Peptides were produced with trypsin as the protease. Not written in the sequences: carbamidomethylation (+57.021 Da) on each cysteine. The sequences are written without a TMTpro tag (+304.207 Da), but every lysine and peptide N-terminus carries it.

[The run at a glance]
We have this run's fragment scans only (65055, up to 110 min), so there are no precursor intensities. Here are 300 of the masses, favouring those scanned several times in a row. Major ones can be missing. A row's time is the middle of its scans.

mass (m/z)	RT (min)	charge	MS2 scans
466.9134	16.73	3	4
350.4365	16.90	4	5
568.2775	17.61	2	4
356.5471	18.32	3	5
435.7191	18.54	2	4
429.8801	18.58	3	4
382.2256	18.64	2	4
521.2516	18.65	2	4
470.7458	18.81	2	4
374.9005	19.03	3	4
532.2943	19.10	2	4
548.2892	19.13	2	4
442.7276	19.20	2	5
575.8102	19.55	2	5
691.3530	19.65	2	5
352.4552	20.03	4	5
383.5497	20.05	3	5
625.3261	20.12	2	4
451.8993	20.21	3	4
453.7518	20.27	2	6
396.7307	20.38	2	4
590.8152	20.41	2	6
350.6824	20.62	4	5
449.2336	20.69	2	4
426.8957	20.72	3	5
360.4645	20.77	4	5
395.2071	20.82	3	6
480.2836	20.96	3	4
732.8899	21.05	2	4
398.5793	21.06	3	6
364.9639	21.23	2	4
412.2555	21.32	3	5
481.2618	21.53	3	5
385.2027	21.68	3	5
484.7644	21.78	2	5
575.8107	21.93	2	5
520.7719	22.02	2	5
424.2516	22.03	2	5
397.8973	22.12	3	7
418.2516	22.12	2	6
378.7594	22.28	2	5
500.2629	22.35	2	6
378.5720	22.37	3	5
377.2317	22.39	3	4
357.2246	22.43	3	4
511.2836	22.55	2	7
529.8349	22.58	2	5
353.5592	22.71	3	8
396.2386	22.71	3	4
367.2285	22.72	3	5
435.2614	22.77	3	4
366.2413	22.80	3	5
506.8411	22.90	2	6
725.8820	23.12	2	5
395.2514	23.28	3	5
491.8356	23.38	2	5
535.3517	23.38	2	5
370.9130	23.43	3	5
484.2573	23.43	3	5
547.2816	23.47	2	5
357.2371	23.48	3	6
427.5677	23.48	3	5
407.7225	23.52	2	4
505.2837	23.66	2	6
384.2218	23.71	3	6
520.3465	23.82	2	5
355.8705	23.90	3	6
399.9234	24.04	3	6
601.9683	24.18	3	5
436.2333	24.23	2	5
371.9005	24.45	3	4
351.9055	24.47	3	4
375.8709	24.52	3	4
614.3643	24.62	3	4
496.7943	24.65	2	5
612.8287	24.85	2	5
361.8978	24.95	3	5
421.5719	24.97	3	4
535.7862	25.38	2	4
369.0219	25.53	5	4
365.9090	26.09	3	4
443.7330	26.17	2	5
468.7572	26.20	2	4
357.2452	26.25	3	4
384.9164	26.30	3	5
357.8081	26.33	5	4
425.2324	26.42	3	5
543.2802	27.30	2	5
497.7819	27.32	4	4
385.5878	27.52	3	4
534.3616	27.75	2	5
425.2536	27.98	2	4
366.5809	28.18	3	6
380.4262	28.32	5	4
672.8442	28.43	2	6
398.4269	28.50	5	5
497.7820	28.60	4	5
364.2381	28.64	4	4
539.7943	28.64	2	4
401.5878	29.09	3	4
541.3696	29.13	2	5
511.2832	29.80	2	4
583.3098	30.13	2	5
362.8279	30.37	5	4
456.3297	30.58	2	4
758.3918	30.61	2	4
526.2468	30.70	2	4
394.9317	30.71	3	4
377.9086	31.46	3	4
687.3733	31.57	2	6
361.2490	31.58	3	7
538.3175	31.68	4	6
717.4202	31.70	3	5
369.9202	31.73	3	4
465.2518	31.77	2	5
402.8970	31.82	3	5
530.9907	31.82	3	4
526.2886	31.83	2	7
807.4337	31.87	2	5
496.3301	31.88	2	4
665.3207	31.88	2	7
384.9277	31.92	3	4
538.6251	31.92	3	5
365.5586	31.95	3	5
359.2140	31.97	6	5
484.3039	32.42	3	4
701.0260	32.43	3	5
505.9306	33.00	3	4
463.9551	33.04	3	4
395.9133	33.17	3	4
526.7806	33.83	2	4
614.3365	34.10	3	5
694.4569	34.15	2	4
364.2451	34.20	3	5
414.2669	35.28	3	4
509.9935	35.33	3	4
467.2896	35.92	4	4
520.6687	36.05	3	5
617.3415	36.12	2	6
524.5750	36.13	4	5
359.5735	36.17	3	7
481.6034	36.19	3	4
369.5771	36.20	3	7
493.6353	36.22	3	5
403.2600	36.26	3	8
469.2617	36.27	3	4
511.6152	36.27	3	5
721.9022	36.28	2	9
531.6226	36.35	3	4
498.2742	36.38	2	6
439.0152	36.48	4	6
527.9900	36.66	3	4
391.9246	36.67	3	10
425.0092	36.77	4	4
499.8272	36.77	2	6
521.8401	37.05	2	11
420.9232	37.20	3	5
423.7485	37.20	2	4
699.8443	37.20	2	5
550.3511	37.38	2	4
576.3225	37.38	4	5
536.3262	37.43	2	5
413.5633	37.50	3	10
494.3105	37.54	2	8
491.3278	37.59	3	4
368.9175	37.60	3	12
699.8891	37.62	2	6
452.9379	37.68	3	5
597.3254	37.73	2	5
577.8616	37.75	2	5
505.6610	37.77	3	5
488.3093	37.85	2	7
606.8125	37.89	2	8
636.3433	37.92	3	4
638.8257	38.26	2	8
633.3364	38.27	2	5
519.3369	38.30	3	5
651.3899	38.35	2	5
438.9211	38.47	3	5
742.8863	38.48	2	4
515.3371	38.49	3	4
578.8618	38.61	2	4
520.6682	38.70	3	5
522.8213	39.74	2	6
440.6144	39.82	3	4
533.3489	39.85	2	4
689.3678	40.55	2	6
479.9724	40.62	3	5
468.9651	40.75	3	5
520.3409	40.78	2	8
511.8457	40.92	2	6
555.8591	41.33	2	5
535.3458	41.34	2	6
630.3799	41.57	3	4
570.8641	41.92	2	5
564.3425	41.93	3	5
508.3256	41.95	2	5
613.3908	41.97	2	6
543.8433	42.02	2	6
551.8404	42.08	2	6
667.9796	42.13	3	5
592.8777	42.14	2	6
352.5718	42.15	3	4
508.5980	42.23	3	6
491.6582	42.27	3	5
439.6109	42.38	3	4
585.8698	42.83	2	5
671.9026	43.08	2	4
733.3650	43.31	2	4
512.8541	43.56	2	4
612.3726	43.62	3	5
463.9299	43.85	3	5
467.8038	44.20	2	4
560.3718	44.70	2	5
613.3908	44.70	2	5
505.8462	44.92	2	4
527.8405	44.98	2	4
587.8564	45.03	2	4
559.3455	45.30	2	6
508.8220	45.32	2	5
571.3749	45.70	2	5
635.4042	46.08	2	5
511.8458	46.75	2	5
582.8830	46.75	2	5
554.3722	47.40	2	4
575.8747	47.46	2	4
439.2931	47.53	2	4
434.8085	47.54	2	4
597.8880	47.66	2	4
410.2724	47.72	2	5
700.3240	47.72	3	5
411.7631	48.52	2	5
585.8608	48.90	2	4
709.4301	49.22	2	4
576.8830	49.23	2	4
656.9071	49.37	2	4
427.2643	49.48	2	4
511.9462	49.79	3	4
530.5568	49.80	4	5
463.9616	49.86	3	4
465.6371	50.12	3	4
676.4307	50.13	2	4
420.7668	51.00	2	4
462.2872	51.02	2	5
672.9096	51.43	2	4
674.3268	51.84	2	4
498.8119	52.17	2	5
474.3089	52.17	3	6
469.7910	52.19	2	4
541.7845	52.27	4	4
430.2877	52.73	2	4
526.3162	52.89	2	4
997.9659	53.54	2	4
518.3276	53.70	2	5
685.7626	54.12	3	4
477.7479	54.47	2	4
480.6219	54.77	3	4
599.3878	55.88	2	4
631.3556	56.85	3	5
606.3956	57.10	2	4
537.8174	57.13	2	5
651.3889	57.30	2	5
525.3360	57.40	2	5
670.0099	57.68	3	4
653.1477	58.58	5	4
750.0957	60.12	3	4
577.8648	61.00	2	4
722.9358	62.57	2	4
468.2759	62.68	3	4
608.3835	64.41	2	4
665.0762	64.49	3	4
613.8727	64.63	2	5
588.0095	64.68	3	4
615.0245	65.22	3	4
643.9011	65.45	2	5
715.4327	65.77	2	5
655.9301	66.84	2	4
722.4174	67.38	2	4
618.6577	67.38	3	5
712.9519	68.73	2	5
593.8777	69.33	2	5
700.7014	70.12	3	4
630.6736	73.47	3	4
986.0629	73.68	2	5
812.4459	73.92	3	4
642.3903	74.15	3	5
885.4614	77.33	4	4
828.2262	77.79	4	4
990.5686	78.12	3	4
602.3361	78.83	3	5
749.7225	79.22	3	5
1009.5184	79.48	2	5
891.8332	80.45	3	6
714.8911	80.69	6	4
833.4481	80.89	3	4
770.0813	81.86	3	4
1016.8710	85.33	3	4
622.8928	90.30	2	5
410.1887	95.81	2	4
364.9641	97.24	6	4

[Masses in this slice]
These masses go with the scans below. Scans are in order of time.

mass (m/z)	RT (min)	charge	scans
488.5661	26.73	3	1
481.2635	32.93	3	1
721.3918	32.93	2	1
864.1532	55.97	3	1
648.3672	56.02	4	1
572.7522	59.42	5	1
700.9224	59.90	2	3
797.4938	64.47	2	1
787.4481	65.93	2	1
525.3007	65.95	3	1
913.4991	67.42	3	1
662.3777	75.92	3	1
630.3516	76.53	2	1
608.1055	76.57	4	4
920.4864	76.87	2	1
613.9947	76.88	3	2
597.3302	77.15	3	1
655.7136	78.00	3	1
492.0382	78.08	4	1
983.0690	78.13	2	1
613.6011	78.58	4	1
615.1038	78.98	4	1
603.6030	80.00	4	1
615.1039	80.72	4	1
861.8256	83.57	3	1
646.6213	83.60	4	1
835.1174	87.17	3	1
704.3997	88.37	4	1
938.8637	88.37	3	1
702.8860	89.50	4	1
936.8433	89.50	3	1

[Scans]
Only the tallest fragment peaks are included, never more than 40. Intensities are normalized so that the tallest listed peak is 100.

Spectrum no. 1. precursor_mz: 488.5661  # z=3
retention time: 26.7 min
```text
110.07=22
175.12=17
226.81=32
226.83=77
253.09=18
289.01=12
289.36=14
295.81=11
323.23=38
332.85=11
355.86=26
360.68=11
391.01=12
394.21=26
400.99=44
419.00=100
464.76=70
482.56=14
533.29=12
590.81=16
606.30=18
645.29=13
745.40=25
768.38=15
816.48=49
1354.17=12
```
Interpreted peaks: none
Top candidate: unknown

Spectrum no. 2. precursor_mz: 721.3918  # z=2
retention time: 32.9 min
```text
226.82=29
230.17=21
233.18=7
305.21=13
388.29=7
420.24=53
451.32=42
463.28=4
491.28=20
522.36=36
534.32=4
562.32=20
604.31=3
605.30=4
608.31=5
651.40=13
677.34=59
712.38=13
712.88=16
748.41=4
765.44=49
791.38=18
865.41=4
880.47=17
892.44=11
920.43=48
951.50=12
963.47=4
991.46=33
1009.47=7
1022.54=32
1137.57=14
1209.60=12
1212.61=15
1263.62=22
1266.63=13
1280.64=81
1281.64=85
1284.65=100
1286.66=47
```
Interpreted peaks:
- 451.32: y1
- 522.36: y2
- 651.40: y3
- 765.44: y4
- 880.47: y5
- 951.50: y6
- 1022.54: y7
- 420.24: b1
- 491.28: b2
- 562.32: b3
- 677.34: b4
- 791.38: b5
- 920.43: b6
- 991.46: b7
- 748.41: y4-NH3
- 463.28: a2
- 534.32: a3
- 892.44: a6
- 963.47: a7
- 712.38: precursor-H2O++
- 712.88: precursor-NH3++
- 305.21: whole tag
Top candidate: DAADNEAK
Conf.: 0.99
Competing matches: none

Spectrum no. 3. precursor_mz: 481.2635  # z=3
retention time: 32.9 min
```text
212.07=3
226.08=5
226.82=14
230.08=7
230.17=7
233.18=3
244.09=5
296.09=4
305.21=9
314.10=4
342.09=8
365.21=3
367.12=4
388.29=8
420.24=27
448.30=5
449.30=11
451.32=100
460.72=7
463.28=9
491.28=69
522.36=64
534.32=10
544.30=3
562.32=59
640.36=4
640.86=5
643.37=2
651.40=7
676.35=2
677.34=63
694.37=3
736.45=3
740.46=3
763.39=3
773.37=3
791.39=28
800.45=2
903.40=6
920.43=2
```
Same neutral mass as scan 2, at another charge and at about the same time. Recurring here: that scan's b2, b3, b4, b5, b6, y1, y2 and y3.
Interpreted peaks:
- 451.32: y1
- 522.36: y2
- 651.40: y3
- 420.24: b1
- 491.28: b2
- 562.32: b3
- 677.34: b4
- 791.39: b5
- 920.43: b6
- 544.30: b3-H2O
- 773.37: b5-H2O
- 903.40: b6-NH3
- 463.28: a2
- 534.32: a3
- 763.39: a5
- 226.08: int NE-H2O
- 230.08: int DN
- 244.09: int NE
- 305.21: whole tag
Top candidate: DAADNEAK
Conf.: 0.99
Competing matches: none

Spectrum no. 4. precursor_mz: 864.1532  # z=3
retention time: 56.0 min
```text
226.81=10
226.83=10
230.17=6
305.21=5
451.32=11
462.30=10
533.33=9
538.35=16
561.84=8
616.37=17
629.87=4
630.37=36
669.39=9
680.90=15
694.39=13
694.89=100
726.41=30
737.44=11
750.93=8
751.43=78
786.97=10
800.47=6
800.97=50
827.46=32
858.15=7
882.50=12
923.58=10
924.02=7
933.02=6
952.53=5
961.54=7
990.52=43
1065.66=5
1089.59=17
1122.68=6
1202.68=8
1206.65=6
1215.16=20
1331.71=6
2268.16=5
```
Interpreted peaks:
- 451.32: y1
- 538.35: y2
- 669.39: y3
- 726.41: y4
- 827.46: y5
- 990.52: y6
- 1089.59: y7
- 1202.68: y8
- 1331.71: y9
- 923.58: b3
- 462.30: b3++
- 1065.66: b5
- 533.33: b5++
- 1122.68: b6
- 561.84: b6++
- 630.37: b7++
- 694.89: b8++
- 751.43: b9++
- 800.97: b10++
- 882.50: b11++
- 933.02: b12++
- 961.54: b13++
- 924.02: b12-H2O++
- 952.53: b13-H2O++
- 858.15: precursor-H2O+++
- 305.21: whole tag
Top candidate: AKDAAGHELVYTGMSK
Conf.: 0.99
Competing matches: none

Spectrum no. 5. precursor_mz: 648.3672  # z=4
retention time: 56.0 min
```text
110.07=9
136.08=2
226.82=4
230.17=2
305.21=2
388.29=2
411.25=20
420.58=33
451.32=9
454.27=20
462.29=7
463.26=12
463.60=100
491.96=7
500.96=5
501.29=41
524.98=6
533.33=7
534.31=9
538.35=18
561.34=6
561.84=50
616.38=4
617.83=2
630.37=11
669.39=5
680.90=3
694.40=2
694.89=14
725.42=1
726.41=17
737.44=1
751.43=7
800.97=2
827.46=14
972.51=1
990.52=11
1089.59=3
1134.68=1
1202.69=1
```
The same neutral mass as scan 4, in a different charge state and at about the same time. Recurring here: that scan's y1, y2, y3, y4, y5, y6, y7 and y8.
Interpreted peaks:
- 451.32: y1
- 538.35: y2
- 669.39: y3
- 726.41: y4
- 827.46: y5
- 990.52: y6
- 1089.59: y7
- 1202.69: y8
- 462.29: b3++
- 533.33: b5++
- 561.84: b6++
- 630.37: b7++
- 420.58: b7+++
- 694.89: b8++
- 463.60: b8+++
- 751.43: b9++
- 501.29: b9+++
- 800.97: b10++
- 534.31: b10+++
- 972.51: y6-H2O
- 110.07: immonium H
- 136.08: immonium Y
- 305.21: whole tag
Top candidate: AKDAAGHELVYTGMSK
Conf.: 0.99
Competing matches: none

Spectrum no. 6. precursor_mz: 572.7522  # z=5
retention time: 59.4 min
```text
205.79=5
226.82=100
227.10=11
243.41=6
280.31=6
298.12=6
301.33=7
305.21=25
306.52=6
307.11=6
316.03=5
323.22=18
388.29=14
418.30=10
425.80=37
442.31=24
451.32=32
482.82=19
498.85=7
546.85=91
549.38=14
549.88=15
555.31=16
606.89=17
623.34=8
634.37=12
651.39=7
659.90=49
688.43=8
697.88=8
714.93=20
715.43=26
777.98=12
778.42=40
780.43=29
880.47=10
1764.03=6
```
Interpreted peaks:
- 451.32: y1
- 442.31: y2++
- 498.85: y3++
- 549.38: y4++
- 606.89: y5++
- 714.93: y7++
- 418.30: b1
- 425.80: b2++
- 482.82: b3++
- 546.85: b4++
- 659.90: b6++
- 651.39: b6-NH3++
- 227.10: int PE
- 305.21: whole tag
- 549.88: y4++ 13C
- 715.43: y7++ 13C
Top candidate: LKNQPELSEDTIKK
Conf.: 0.99
Competing matches: none

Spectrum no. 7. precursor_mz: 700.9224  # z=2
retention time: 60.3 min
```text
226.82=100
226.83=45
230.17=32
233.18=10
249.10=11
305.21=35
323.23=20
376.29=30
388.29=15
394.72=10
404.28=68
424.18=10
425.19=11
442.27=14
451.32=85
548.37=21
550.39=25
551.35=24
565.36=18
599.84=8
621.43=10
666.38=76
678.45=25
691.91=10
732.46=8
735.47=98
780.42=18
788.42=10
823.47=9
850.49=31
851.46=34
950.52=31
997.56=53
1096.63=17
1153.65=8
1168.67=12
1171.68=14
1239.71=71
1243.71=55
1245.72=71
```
Interpreted peaks:
- 451.32: y1
- 550.39: y2
- 621.43: y3
- 678.45: y4
- 735.47: y5
- 850.49: y6
- 997.56: y7
- 404.28: b1
- 551.35: b2
- 666.38: b3
- 780.42: b5
- 851.46: b6
- 950.52: b7
- 376.29: a1
- 823.47: a6
- 691.91: precursor-H2O++
- 305.21: whole tag
Top candidate: VFN[+0.9840]GGAVK
Conf.: 0.99
Competing matches: none

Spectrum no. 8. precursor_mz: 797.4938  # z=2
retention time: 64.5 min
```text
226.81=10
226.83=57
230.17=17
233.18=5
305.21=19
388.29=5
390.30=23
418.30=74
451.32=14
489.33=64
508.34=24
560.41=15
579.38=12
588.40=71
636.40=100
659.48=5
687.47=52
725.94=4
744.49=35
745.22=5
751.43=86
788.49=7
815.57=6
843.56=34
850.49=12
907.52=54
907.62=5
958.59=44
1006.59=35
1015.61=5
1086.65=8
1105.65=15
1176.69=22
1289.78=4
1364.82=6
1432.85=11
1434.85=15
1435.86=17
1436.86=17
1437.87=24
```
Interpreted peaks:
- 451.32: y1
- 579.38: y2
- 636.40: y3
- 1105.65: y8
- 1176.69: y9
- 418.30: b1
- 489.33: b2
- 788.49: b5
- 958.59: b7
- 1015.61: b8
- 390.30: a1
- 305.21: whole tag
Top candidate: IALDAGLGQK
Conf.: 0.80
Competing matches: none

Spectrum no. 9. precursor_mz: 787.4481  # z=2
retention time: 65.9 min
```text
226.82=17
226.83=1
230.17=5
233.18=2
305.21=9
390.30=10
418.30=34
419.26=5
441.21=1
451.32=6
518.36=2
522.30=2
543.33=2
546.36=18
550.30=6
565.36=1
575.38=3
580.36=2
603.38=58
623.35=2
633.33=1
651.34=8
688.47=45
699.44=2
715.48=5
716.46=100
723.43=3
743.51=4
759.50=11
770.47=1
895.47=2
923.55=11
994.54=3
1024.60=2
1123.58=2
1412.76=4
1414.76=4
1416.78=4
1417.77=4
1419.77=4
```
Interpreted peaks:
- 451.32: y1
- 580.36: y2
- 923.55: y5
- 1024.60: y6
- 419.26: b1
- 550.30: b2
- 651.34: b3
- 895.47: b5
- 994.54: b6
- 1123.58: b7
- 633.33: b3-H2O
- 522.30: a2
- 623.35: a3
- 305.21: whole tag
Top candidate: NMTPFVEK
Conf.: 0.90
Competing matches: none

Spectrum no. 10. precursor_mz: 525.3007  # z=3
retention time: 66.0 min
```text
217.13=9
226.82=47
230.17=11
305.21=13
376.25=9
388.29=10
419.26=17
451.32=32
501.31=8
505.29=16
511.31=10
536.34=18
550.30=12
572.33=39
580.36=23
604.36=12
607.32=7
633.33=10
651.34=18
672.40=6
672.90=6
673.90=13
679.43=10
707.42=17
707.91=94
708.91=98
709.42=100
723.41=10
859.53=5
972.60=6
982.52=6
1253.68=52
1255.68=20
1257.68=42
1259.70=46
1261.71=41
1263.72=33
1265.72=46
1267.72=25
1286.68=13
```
Same neutral mass as scan 9, in a different charge state and at about the same time. The peaks in common include scan 9's b1, b2, b3, y1 and y2.
Interpreted peaks:
- 451.32: y1
- 580.36: y2
- 679.43: y3
- 419.26: b1
- 550.30: b2
- 651.34: b3
- 633.33: b3-H2O
- 305.21: whole tag
Top candidate: NMTPFVEK
Conf.: 0.90
Competing matches: none

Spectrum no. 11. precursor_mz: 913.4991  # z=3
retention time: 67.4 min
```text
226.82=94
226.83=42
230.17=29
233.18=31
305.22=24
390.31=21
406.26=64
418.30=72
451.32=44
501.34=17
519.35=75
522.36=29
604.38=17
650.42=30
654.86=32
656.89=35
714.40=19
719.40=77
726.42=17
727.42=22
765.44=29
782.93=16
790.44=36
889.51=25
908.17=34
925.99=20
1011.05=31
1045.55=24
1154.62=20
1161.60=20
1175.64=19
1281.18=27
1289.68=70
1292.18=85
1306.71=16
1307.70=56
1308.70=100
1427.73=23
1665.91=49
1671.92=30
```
Interpreted peaks: none
Top candidate: unassigned

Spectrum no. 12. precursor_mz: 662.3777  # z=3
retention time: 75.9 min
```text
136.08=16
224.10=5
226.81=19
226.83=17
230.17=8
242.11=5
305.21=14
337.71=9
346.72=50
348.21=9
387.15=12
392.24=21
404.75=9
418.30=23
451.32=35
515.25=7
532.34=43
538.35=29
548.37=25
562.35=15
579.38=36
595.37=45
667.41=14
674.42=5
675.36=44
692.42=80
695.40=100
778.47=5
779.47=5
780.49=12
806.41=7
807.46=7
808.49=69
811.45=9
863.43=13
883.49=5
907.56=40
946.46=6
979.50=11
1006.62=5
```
Interpreted peaks:
- 451.32: y1
- 538.35: y2
- 595.37: y3
- 692.42: y4
- 346.72: y4++
- 807.46: y5
- 979.50: y7
- 418.30: b1
- 532.34: b2
- 695.40: b3
- 808.49: b4
- 907.56: b5
- 1006.62: b6
- 674.42: y4-H2O
- 337.71: y4-H2O++
- 667.41: a3
- 780.49: a4
- 224.10: int PGS-H2O
- 242.11: int PGS
- 387.15: int VGDD
- 136.08: immonium Y
- 305.21: whole tag
Top candidate: LNYLVVGDDPGSK
Conf.: 0.99
Competing matches: none

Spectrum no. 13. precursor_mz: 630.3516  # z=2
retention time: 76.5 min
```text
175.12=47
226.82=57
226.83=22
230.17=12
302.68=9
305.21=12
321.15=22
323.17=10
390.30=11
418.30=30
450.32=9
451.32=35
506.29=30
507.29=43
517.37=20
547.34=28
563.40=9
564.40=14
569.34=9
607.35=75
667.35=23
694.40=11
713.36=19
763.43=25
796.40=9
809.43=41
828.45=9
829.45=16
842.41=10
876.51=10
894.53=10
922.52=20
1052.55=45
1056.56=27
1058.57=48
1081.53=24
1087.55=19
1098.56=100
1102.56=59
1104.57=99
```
Interpreted peaks:
- 175.12: y1
- 713.36: y5
- 842.41: y6
- 418.30: b1
- 547.34: b2
- 694.40: b3
- 809.43: b4
- 922.52: b5
- 321.15: y2-NH3
- 390.30: a1
- 894.53: a5
- 305.21: whole tag
Top candidate: LEFS[+27.9949]IYR
Conf.: 0.90
Competing matches: none

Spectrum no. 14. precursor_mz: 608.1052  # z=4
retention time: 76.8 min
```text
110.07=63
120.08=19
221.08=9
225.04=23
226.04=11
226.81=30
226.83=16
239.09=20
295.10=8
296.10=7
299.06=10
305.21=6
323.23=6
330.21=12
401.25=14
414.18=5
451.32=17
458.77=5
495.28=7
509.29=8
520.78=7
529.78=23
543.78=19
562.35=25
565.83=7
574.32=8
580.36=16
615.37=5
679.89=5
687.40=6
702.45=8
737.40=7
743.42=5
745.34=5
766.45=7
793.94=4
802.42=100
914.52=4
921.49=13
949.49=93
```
Interpreted peaks:
- 401.25: y4++
- 458.77: y5++
- 509.29: y6++
- 565.83: y7++
- 615.37: y8++
- 679.89: y9++
- 737.40: y10++
- 793.94: y11++
- 562.35: b3
- 110.07: immonium H
- 305.21: whole tag
Top candidate: GSLPIALDEVITDGHKR
Conf.: 0.99
Competing matches: none

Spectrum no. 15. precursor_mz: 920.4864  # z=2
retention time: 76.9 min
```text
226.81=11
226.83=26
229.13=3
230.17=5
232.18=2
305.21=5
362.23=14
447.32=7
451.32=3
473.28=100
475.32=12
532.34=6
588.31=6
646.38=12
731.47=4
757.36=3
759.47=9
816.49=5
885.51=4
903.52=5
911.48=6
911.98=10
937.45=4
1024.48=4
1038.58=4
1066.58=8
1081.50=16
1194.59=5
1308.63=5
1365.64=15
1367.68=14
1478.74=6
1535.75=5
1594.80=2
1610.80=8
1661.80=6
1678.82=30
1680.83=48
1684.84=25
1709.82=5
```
Interpreted peaks:
- 473.28: y5
- 588.31: y6
- 937.45: y8
- 1024.48: y9
- 1081.50: y10
- 1194.59: y11
- 1308.63: y12
- 1365.64: y13
- 1478.74: y14
- 362.23: b1
- 475.32: b2
- 532.34: b3
- 646.38: b4
- 759.47: b5
- 816.49: b6
- 903.52: b7
- 1066.58: b8
- 1367.68: b10
- 1594.80: b13
- 229.13: y2-NH3
- 757.36: y7-NH3
- 885.51: b7-H2O
- 447.32: a2
- 731.47: a5
- 1038.58: a8
- 911.48: precursor-H2O++
- 911.98: precursor-NH3++
- 305.21: whole tag
Top candidate: GIGNIGSYWDGAVAR
Conf.: 0.99
Competing matches: none

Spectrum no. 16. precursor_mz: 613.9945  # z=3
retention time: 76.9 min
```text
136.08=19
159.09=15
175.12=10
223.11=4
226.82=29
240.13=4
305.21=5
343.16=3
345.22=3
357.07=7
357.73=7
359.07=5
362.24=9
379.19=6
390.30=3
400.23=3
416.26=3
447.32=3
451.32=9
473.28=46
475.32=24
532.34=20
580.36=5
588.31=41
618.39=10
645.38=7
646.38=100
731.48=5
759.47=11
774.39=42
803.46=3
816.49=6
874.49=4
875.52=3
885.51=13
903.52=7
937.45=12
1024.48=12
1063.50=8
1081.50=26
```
The same neutral mass as scan 15, in a different charge state and at about the same time. Shared peaks include scan 15's b5, b6, b7, y5, y6, y8, y9 and y10.
Interpreted peaks:
- 175.12: y1
- 345.22: y3
- 416.26: y4
- 473.28: y5
- 588.31: y6
- 774.39: y7
- 937.45: y8
- 1024.48: y9
- 1081.50: y10
- 362.24: b1
- 475.32: b2
- 532.34: b3
- 646.38: b4
- 759.47: b5
- 816.49: b6
- 903.52: b7
- 379.19: y7-NH3++
- 1063.50: y10-H2O
- 885.51: b7-H2O
- 447.32: a2
- 618.39: a4
- 731.48: a5
- 343.16: int DGAV
- 136.08: immonium Y
- 159.09: immonium W
- 305.21: whole tag
Top candidate: GIGNIGSYWDGAVAR
Conf.: 0.99
Competing matches: none

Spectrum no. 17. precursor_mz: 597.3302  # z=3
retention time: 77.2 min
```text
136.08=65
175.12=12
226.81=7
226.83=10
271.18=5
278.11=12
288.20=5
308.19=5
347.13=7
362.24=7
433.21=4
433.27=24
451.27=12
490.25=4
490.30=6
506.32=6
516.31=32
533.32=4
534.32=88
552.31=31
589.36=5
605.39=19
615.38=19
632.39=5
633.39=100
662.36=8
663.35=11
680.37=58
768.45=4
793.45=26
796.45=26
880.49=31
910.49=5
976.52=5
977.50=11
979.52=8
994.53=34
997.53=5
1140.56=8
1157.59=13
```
Interpreted peaks:
- 175.12: y1
- 288.20: y2
- 451.27: y3
- 552.31: y4
- 680.37: y5
- 793.45: y6
- 880.49: y7
- 994.53: y8
- 1157.59: y9
- 362.24: b1
- 433.27: b2
- 534.32: b3
- 633.39: b4
- 796.45: b5
- 910.49: b6
- 997.53: b7
- 271.18: y2-NH3
- 662.36: y5-H2O
- 663.35: y5-NH3
- 976.52: y8-H2O
- 977.50: y8-NH3
- 1140.56: y9-NH3
- 516.31: b3-H2O
- 615.38: b4-H2O
- 979.52: b7-H2O
- 506.32: a3
- 605.39: a4
- 768.45: a5
- 278.11: int YN
- 136.08: immonium Y
Top candidate: GATVYNSLQTYLR
Conf.: 0.99
Competing matches: none

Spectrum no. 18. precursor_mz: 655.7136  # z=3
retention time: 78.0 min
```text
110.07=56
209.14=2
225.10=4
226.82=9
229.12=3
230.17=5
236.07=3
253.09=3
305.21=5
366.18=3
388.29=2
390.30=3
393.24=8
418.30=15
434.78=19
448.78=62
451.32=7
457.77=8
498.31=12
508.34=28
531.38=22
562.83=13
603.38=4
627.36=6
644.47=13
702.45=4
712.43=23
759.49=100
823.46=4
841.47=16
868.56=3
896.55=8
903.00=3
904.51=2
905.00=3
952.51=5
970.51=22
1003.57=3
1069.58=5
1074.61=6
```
Interpreted peaks:
- 451.32: y1
- 508.34: y2
- 712.43: y4
- 841.47: y5
- 970.51: y6
- 1069.58: y7
- 418.30: b1
- 531.38: b2
- 644.47: b3
- 759.49: b4
- 896.55: b5
- 448.78: b5++
- 498.31: b6++
- 562.83: b7++
- 627.36: b8++
- 823.46: y5-H2O
- 952.51: y6-H2O
- 390.30: a1
- 225.10: int DH-CO
- 229.12: int ID
- 253.09: int DH
- 366.18: int IDH
- 110.07: immonium H
- 305.21: whole tag
Top candidate: LLIDHVEEGFGK
Conf.: 0.99
Competing matches: none

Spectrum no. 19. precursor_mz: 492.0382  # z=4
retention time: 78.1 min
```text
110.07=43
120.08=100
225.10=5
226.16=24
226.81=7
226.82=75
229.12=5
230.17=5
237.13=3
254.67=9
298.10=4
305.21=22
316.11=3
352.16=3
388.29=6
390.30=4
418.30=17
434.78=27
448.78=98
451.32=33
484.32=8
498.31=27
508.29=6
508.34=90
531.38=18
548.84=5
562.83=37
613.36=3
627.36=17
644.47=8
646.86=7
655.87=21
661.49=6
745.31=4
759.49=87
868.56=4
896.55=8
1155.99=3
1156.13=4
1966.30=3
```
The same neutral mass as scan 18, at another charge and at about the same time. The peaks in common include that scan's b4, b5, b5++, b6++, b7++, b8++, y1 and y2.
Interpreted peaks:
- 451.32: y1
- 226.16: y1++
- 508.34: y2
- 254.67: y2++
- 418.30: b1
- 531.38: b2
- 644.47: b3
- 759.49: b4
- 896.55: b5
- 448.78: b5++
- 498.31: b6++
- 562.83: b7++
- 627.36: b8++
- 655.87: b9++
- 646.86: b9-H2O++
- 390.30: a1
- 868.56: a5
- 229.12: int ID
- 237.13: int HV
- 298.10: int EEG-H2O
- 316.11: int EEG
- 352.16: int DHV
- 110.07: immonium H
- 120.08: immonium F
- 305.21: whole tag
Top candidate: LLIDHVEEGFGK
Conf.: 0.99
Competing matches: none

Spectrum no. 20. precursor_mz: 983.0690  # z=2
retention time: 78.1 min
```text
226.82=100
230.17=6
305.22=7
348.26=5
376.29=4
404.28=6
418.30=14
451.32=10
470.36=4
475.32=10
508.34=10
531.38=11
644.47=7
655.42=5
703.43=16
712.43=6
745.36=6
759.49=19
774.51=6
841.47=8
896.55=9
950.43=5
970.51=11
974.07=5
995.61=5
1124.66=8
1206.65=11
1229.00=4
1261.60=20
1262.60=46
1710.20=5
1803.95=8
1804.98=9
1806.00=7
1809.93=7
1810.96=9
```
The same neutral mass as scan 19, in a different charge state and at about the same time. Recurring here: scan 19's b1, b2, b3, b4, b5, y1 and y2.
Interpreted peaks:
- 451.32: y1
- 508.34: y2
- 712.43: y4
- 841.47: y5
- 970.51: y6
- 1206.65: y8
- 418.30: b1
- 531.38: b2
- 644.47: b3
- 759.49: b4
- 896.55: b5
- 995.61: b6
- 1124.66: b7
- 974.07: precursor-H2O++
- 305.22: whole tag
Top candidate: LLIDHVEEGFGK
Conf.: 0.99
Competing matches: none

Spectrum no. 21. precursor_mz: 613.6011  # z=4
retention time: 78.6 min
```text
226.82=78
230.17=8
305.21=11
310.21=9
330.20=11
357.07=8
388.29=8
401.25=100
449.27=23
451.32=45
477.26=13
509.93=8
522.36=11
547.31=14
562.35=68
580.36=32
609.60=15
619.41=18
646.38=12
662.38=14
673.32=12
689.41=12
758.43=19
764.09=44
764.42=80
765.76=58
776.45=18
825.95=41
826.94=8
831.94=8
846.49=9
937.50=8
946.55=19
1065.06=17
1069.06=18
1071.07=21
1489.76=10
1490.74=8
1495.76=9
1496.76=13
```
Interpreted peaks:
- 401.25: y4++
- 1495.76: y10
- 449.27: b2
- 562.35: b3
- 831.94: y12-NH3++
- 305.21: whole tag
- 1496.76: y10 13C
Top candidate: GSLPIALDEVITDGHKR and a sodium ion in place of a proton (+21.982 Da), position not fixed by the fragments
Conf.: 0.40
Competing matches: none

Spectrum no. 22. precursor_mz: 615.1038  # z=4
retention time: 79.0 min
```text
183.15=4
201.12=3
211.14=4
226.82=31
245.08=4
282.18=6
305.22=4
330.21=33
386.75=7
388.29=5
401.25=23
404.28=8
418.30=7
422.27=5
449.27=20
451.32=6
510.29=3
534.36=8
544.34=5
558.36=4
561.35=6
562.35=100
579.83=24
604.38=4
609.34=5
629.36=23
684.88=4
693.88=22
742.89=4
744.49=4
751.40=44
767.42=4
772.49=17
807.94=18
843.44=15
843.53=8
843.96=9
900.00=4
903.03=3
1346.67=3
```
Against scan 14, this peptide measures about 27.99 Da heavier. Shared peaks include scan 14's b3 and y4++. Shifted by that mass, divided by the ion's charge: scan 14's y7++ to 579.83, y8++ to 629.36, y9++ to 693.88, y10++ to 751.40, y11++ to 807.94.
Interpreted peaks:
- 401.25: y4++
- 579.83: y7++
- 629.36: y8++
- 693.88: y9++
- 751.40: y10++
- 807.94: y11++
- 900.00: y13++
- 449.27: b2
- 562.35: b3
- 772.49: b5
- 684.88: y9-H2O++
- 742.89: y10-NH3++
- 544.34: b3-H2O
- 534.36: a3
- 744.49: a5
- 183.15: int LP-CO
- 201.12: int SL
- 211.14: int LP
- 245.08: int DE
- 282.18: int PIA
- 510.29: int PIALD
- 305.22: whole tag
Top candidate: GSLPIALDEVIT[+27.9949]DGHKR
Conf.: 0.85
Competing matches: none

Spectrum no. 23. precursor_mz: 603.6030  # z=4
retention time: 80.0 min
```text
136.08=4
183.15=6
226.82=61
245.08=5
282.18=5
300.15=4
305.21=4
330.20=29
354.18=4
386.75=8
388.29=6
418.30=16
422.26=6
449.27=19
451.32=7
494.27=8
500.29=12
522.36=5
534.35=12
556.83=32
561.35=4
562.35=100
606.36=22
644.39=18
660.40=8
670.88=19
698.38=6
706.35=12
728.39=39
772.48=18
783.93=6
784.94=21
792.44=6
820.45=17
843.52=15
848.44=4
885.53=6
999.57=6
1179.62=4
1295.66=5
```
Interpreted peaks:
- 999.57: y6
- 500.29: y6++
- 556.83: y7++
- 606.36: y8++
- 670.88: y9++
- 728.39: y10++
- 784.94: y11++
- 820.45: y12++
- 449.27: b2
- 562.35: b3
- 772.48: b5
- 843.52: b6
- 534.35: a3
- 245.08: int DE
- 282.18: int PIA
- 300.15: int ALD
- 305.21: whole tag
Top candidate: GSLPIALDEVITD[-18.0106]GHKR
Conf.: 0.45
Competing matches: GSLPIALDEVIT[-18.0106]DGHKR, 0.45

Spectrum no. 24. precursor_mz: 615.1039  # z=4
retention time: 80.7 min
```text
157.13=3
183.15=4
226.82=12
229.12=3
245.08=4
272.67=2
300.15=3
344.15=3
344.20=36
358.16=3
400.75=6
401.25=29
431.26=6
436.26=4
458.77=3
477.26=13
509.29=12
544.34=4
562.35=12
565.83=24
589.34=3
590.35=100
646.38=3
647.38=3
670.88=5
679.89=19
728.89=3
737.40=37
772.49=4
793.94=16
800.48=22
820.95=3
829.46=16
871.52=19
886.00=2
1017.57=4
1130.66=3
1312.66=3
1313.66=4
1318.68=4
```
Relative to scan 14, this peptide measures about 27.99 Da heavier. Recurring here: scan 14's y4++, y5++, y6++, y7++, y9++, y10++ and y11++. Shifted by that mass: scan 14's b3 to 590.35.
Interpreted peaks:
- 401.25: y4++
- 458.77: y5++
- 1017.57: y6
- 509.29: y6++
- 1130.66: y7
- 565.83: y7++
- 679.89: y9++
- 737.40: y10++
- 793.94: y11++
- 829.46: y12++
- 886.00: y13++
- 477.26: b2
- 590.35: b3
- 800.48: b5
- 871.52: b6
- 670.88: y9-H2O++
- 728.89: y10-NH3++
- 820.95: y12-NH3++
- 562.35: a3
- 772.49: a5
- 229.12: int S[+27.9949]L
- 245.08: int DE
- 300.15: int ALD
- 344.15: int DEV
- 358.16: int LDE
Top candidate: GS[+27.9949]LPIALDEVITDGHKR
Conf.: 0.85
Competing matches: none

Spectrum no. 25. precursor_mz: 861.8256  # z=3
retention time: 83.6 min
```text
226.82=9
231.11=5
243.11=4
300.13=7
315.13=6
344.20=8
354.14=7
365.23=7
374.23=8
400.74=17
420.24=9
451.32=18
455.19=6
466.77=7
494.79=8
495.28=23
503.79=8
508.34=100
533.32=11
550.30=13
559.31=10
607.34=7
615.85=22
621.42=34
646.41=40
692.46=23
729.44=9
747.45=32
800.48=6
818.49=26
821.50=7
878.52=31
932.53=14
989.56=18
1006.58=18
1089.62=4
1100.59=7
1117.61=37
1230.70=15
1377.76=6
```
Interpreted peaks:
- 451.32: y1
- 508.34: y2
- 621.42: y3
- 692.46: y4
- 821.50: y5
- 878.52: y6
- 1006.58: y7
- 503.79: y7++
- 420.24: b1
- 533.32: b2
- 646.41: b3
- 747.45: b4
- 818.49: b5
- 932.53: b6
- 989.56: b7
- 1117.61: b8
- 1230.70: b9
- 1377.76: b10
- 494.79: y7-H2O++
- 495.28: y7-NH3++
- 729.44: b4-H2O
- 800.48: b5-H2O
- 1100.59: b8-NH3
- 1089.62: a8
- 243.11: int ANG
- 300.13: int NGQ
- 315.13: int QGE
Top candidate: DLLTANGQIFTVQGEAIGK
Conf.: 0.99
Competing matches: none

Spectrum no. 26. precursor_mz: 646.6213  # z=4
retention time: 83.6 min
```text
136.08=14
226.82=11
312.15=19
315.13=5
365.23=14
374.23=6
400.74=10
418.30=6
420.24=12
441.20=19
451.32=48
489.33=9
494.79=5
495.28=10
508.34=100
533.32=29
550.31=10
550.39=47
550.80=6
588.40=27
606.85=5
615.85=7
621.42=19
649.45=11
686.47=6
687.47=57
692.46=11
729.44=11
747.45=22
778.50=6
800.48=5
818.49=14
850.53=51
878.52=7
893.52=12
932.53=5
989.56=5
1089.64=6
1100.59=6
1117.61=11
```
Same neutral mass as scan 25, at another charge and at about the same time. Recurring here: that scan's b6, b7, b8, y1, y2, y3, y4 and y6.
Interpreted peaks:
- 451.32: y1
- 508.34: y2
- 621.42: y3
- 692.46: y4
- 878.52: y6
- 420.24: b1
- 533.32: b2
- 747.45: b4
- 818.49: b5
- 932.53: b6
- 989.56: b7
- 1117.61: b8
- 494.79: y7-H2O++
- 495.28: y7-NH3++
- 729.44: b4-H2O
- 800.48: b5-H2O
- 1100.59: b8-NH3
- 315.13: int QGE
Top candidate: DLLTANGQIFTVQGEAIGK
Conf.: 0.99
Competing matches: none
Probably co-isolated: LAVVYPVDEVVK (3+, m/z 647.06): b2 489.33, y2 550.39, b3 588.40, y3 649.45, b4 687.47, y4 778.50, b5 850.53, y5 893.52, y7 1089.64

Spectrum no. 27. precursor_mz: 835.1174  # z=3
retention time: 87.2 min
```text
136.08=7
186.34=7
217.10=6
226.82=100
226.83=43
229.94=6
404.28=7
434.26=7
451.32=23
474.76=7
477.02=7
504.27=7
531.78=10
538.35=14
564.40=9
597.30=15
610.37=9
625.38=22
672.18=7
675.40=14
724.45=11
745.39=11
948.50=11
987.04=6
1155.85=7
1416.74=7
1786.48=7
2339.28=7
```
Interpreted peaks:
- 451.32: y1
- 538.35: y2
- 625.38: y3
- 724.45: y4
- 434.26: b1
- 675.40: b3
- 948.50: b5
Top candidate: ELQCINMSSLDALVSSK
Conf.: 0.90
Competing matches: none

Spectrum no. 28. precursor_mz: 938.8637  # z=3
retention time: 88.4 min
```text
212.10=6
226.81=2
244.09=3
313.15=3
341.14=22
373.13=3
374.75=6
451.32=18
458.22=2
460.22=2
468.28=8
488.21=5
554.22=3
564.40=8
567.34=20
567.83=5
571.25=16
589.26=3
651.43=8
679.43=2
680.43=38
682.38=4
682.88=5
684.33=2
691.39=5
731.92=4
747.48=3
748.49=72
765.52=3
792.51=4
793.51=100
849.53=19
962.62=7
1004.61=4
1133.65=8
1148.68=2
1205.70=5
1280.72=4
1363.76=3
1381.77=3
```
Interpreted peaks:
- 451.32: y1
- 564.40: y2
- 651.43: y3
- 748.49: y4
- 374.75: y4++
- 849.53: y5
- 962.62: y6
- 1148.68: y8
- 1205.70: y9
- 468.28: b1
- 567.34: b2
- 680.43: b3
- 793.51: b4
- 1004.61: b6
- 1133.65: b7
- 1280.72: b8
- 1381.77: b9
- 1363.76: b9-H2O
- 765.52: a4
- 212.10: int PN
- 244.09: int NE
- 341.14: int PNE
- 373.13: int EGGE
- 488.21: int PNEF
- 589.26: int PNEFT
Top candidate: YVILPNEFTVEGGELTPSLK
Conf.: 0.99
Competing matches: none

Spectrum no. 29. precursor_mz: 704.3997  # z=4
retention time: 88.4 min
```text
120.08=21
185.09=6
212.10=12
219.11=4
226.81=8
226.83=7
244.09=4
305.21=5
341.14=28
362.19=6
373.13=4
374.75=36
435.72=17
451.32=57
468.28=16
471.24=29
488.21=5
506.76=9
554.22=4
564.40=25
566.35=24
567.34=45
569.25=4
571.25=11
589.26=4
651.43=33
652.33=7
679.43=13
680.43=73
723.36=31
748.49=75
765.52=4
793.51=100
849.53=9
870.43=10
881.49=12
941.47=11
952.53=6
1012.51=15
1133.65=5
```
Same neutral mass as scan 28, at another charge and at about the same time. Recurring here: scan 28's b4, b7, y1, y2, y3, y4, y4++ and y5.
Interpreted peaks:
- 451.32: y1
- 564.40: y2
- 651.43: y3
- 748.49: y4
- 374.75: y4++
- 849.53: y5
- 468.28: b1
- 567.34: b2
- 680.43: b3
- 793.51: b4
- 1133.65: b7
- 765.52: a4
- 185.09: int PS
- 212.10: int PN
- 244.09: int NE
- 341.14: int PNE
- 373.13: int EGGE
- 488.21: int PNEF
- 589.26: int PNEFT
- 120.08: immonium F
- 305.21: whole tag
Top candidate: YVILPNEFTVEGGELTPSLK
Conf.: 0.99
Competing matches: none
Probably co-isolated: SMEAFAAFASDLDK (3+, m/z 704.37): y2 566.35, b3 652.33, y3 679.43, b4 723.36, b5 870.43, y5 881.49, b6 941.47, y6 952.53, b7 1012.51

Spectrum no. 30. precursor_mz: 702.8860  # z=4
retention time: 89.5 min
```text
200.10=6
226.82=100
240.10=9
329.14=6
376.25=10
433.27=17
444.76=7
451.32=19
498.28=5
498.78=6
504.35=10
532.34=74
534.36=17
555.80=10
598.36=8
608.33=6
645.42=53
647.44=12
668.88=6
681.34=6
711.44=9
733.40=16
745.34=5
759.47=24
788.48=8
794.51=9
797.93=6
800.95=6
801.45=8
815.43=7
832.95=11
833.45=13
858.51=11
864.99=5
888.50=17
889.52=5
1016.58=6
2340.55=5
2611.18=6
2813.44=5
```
Interpreted peaks:
- 451.32: y1
- 598.36: y2
- 711.44: y3
- 858.51: y4
- 498.28: y5++
- 555.80: y6++
- 668.88: y8++
- 733.40: y9++
- 832.95: y11++
- 376.25: b1
- 433.27: b2
- 532.34: b3
- 645.42: b4
- 759.47: b5
- 888.50: b6
- 1016.58: b7
- 534.36: y2-CH4SO
- 647.44: y3-CH4SO
- 794.51: y4-CH4SO
- 800.95: y11-CH4SO++
- 504.35: a3
- 200.10: int QA
- 329.14: int AQE
- 498.78: y5++ 13C
- 801.45: y11-CH4SO++ 13C
- 833.45: y11++ 13C
Top candidate: AGVLNEQQAQELIDHFIM[+15.9949]K
Conf.: 0.99
Competing matches: none

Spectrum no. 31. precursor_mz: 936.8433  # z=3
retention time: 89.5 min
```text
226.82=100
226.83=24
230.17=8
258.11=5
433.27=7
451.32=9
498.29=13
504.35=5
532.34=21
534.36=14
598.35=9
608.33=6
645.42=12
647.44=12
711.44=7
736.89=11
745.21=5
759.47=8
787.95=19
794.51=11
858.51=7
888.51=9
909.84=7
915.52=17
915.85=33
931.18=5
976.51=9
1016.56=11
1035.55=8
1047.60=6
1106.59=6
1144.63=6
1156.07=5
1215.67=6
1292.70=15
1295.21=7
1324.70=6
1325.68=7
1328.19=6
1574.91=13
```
The same neutral mass as scan 30, in a different charge state and at about the same time. Shared peaks include scan 30's b5, b6, b7, y1, y2, y3, y4 and y5++.
Interpreted peaks:
- 451.32: y1
- 598.35: y2
- 711.44: y3
- 858.51: y4
- 498.29: y5++
- 433.27: b2
- 532.34: b3
- 645.42: b4
- 759.47: b5
- 888.51: b6
- 1016.56: b7
- 1144.63: b8
- 1215.67: b9
- 534.36: y2-CH4SO
- 647.44: y3-CH4SO
- 794.51: y4-CH4SO
- 504.35: a3
- 931.18: precursor-NH3+++
Top candidate: AGVLNEQQAQELIDHFIM[+15.9949]K
Conf.: 0.99
Competing matches: none

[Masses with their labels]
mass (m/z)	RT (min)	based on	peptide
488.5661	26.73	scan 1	no label
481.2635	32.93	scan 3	DAADNEAK
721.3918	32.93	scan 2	DAADNEAK
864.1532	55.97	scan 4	AKDAAGHELVYTGMSK
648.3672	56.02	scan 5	AKDAAGHELVYTGMSK
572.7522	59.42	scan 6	LKNQPELSEDTIKK
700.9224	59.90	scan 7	VFN[+0.9840]GGAVK
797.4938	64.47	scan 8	IALDAGLGQK (uncertain)
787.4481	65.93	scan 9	NMTPFVEK
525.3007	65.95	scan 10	NMTPFVEK
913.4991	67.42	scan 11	no label
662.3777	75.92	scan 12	LNYLVVGDDPGSK
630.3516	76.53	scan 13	LEFS[+27.9949]IYR
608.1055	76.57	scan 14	GSLPIALDEVITDGHKR
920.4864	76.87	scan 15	GIGNIGSYWDGAVAR
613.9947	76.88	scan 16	GIGNIGSYWDGAVAR
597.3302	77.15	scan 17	GATVYNSLQTYLR
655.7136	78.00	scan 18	LLIDHVEEGFGK
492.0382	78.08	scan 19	LLIDHVEEGFGK
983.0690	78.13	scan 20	LLIDHVEEGFGK
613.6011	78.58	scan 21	GSLPIALDEVITDGHKR + a sodium ion in place of a proton (+21.982 Da) (site open) (only a guess)
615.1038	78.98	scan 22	GSLPIALDEVIT[+27.9949]DGHKR
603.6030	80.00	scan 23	GSLPIALDEVITD[-18.0106]GHKR (site uncertain)
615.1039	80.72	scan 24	GS[+27.9949]LPIALDEVITDGHKR
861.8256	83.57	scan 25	DLLTANGQIFTVQGEAIGK
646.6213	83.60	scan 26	DLLTANGQIFTVQGEAIGK
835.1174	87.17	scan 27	ELQCINMSSLDALVSSK
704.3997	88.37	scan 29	YVILPNEFTVEGGELTPSLK
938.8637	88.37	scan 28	YVILPNEFTVEGGELTPSLK
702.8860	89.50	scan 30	AGVLNEQQAQELIDHFIM[+15.9949]K
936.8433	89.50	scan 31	AGVLNEQQAQELIDHFIM[+15.9949]K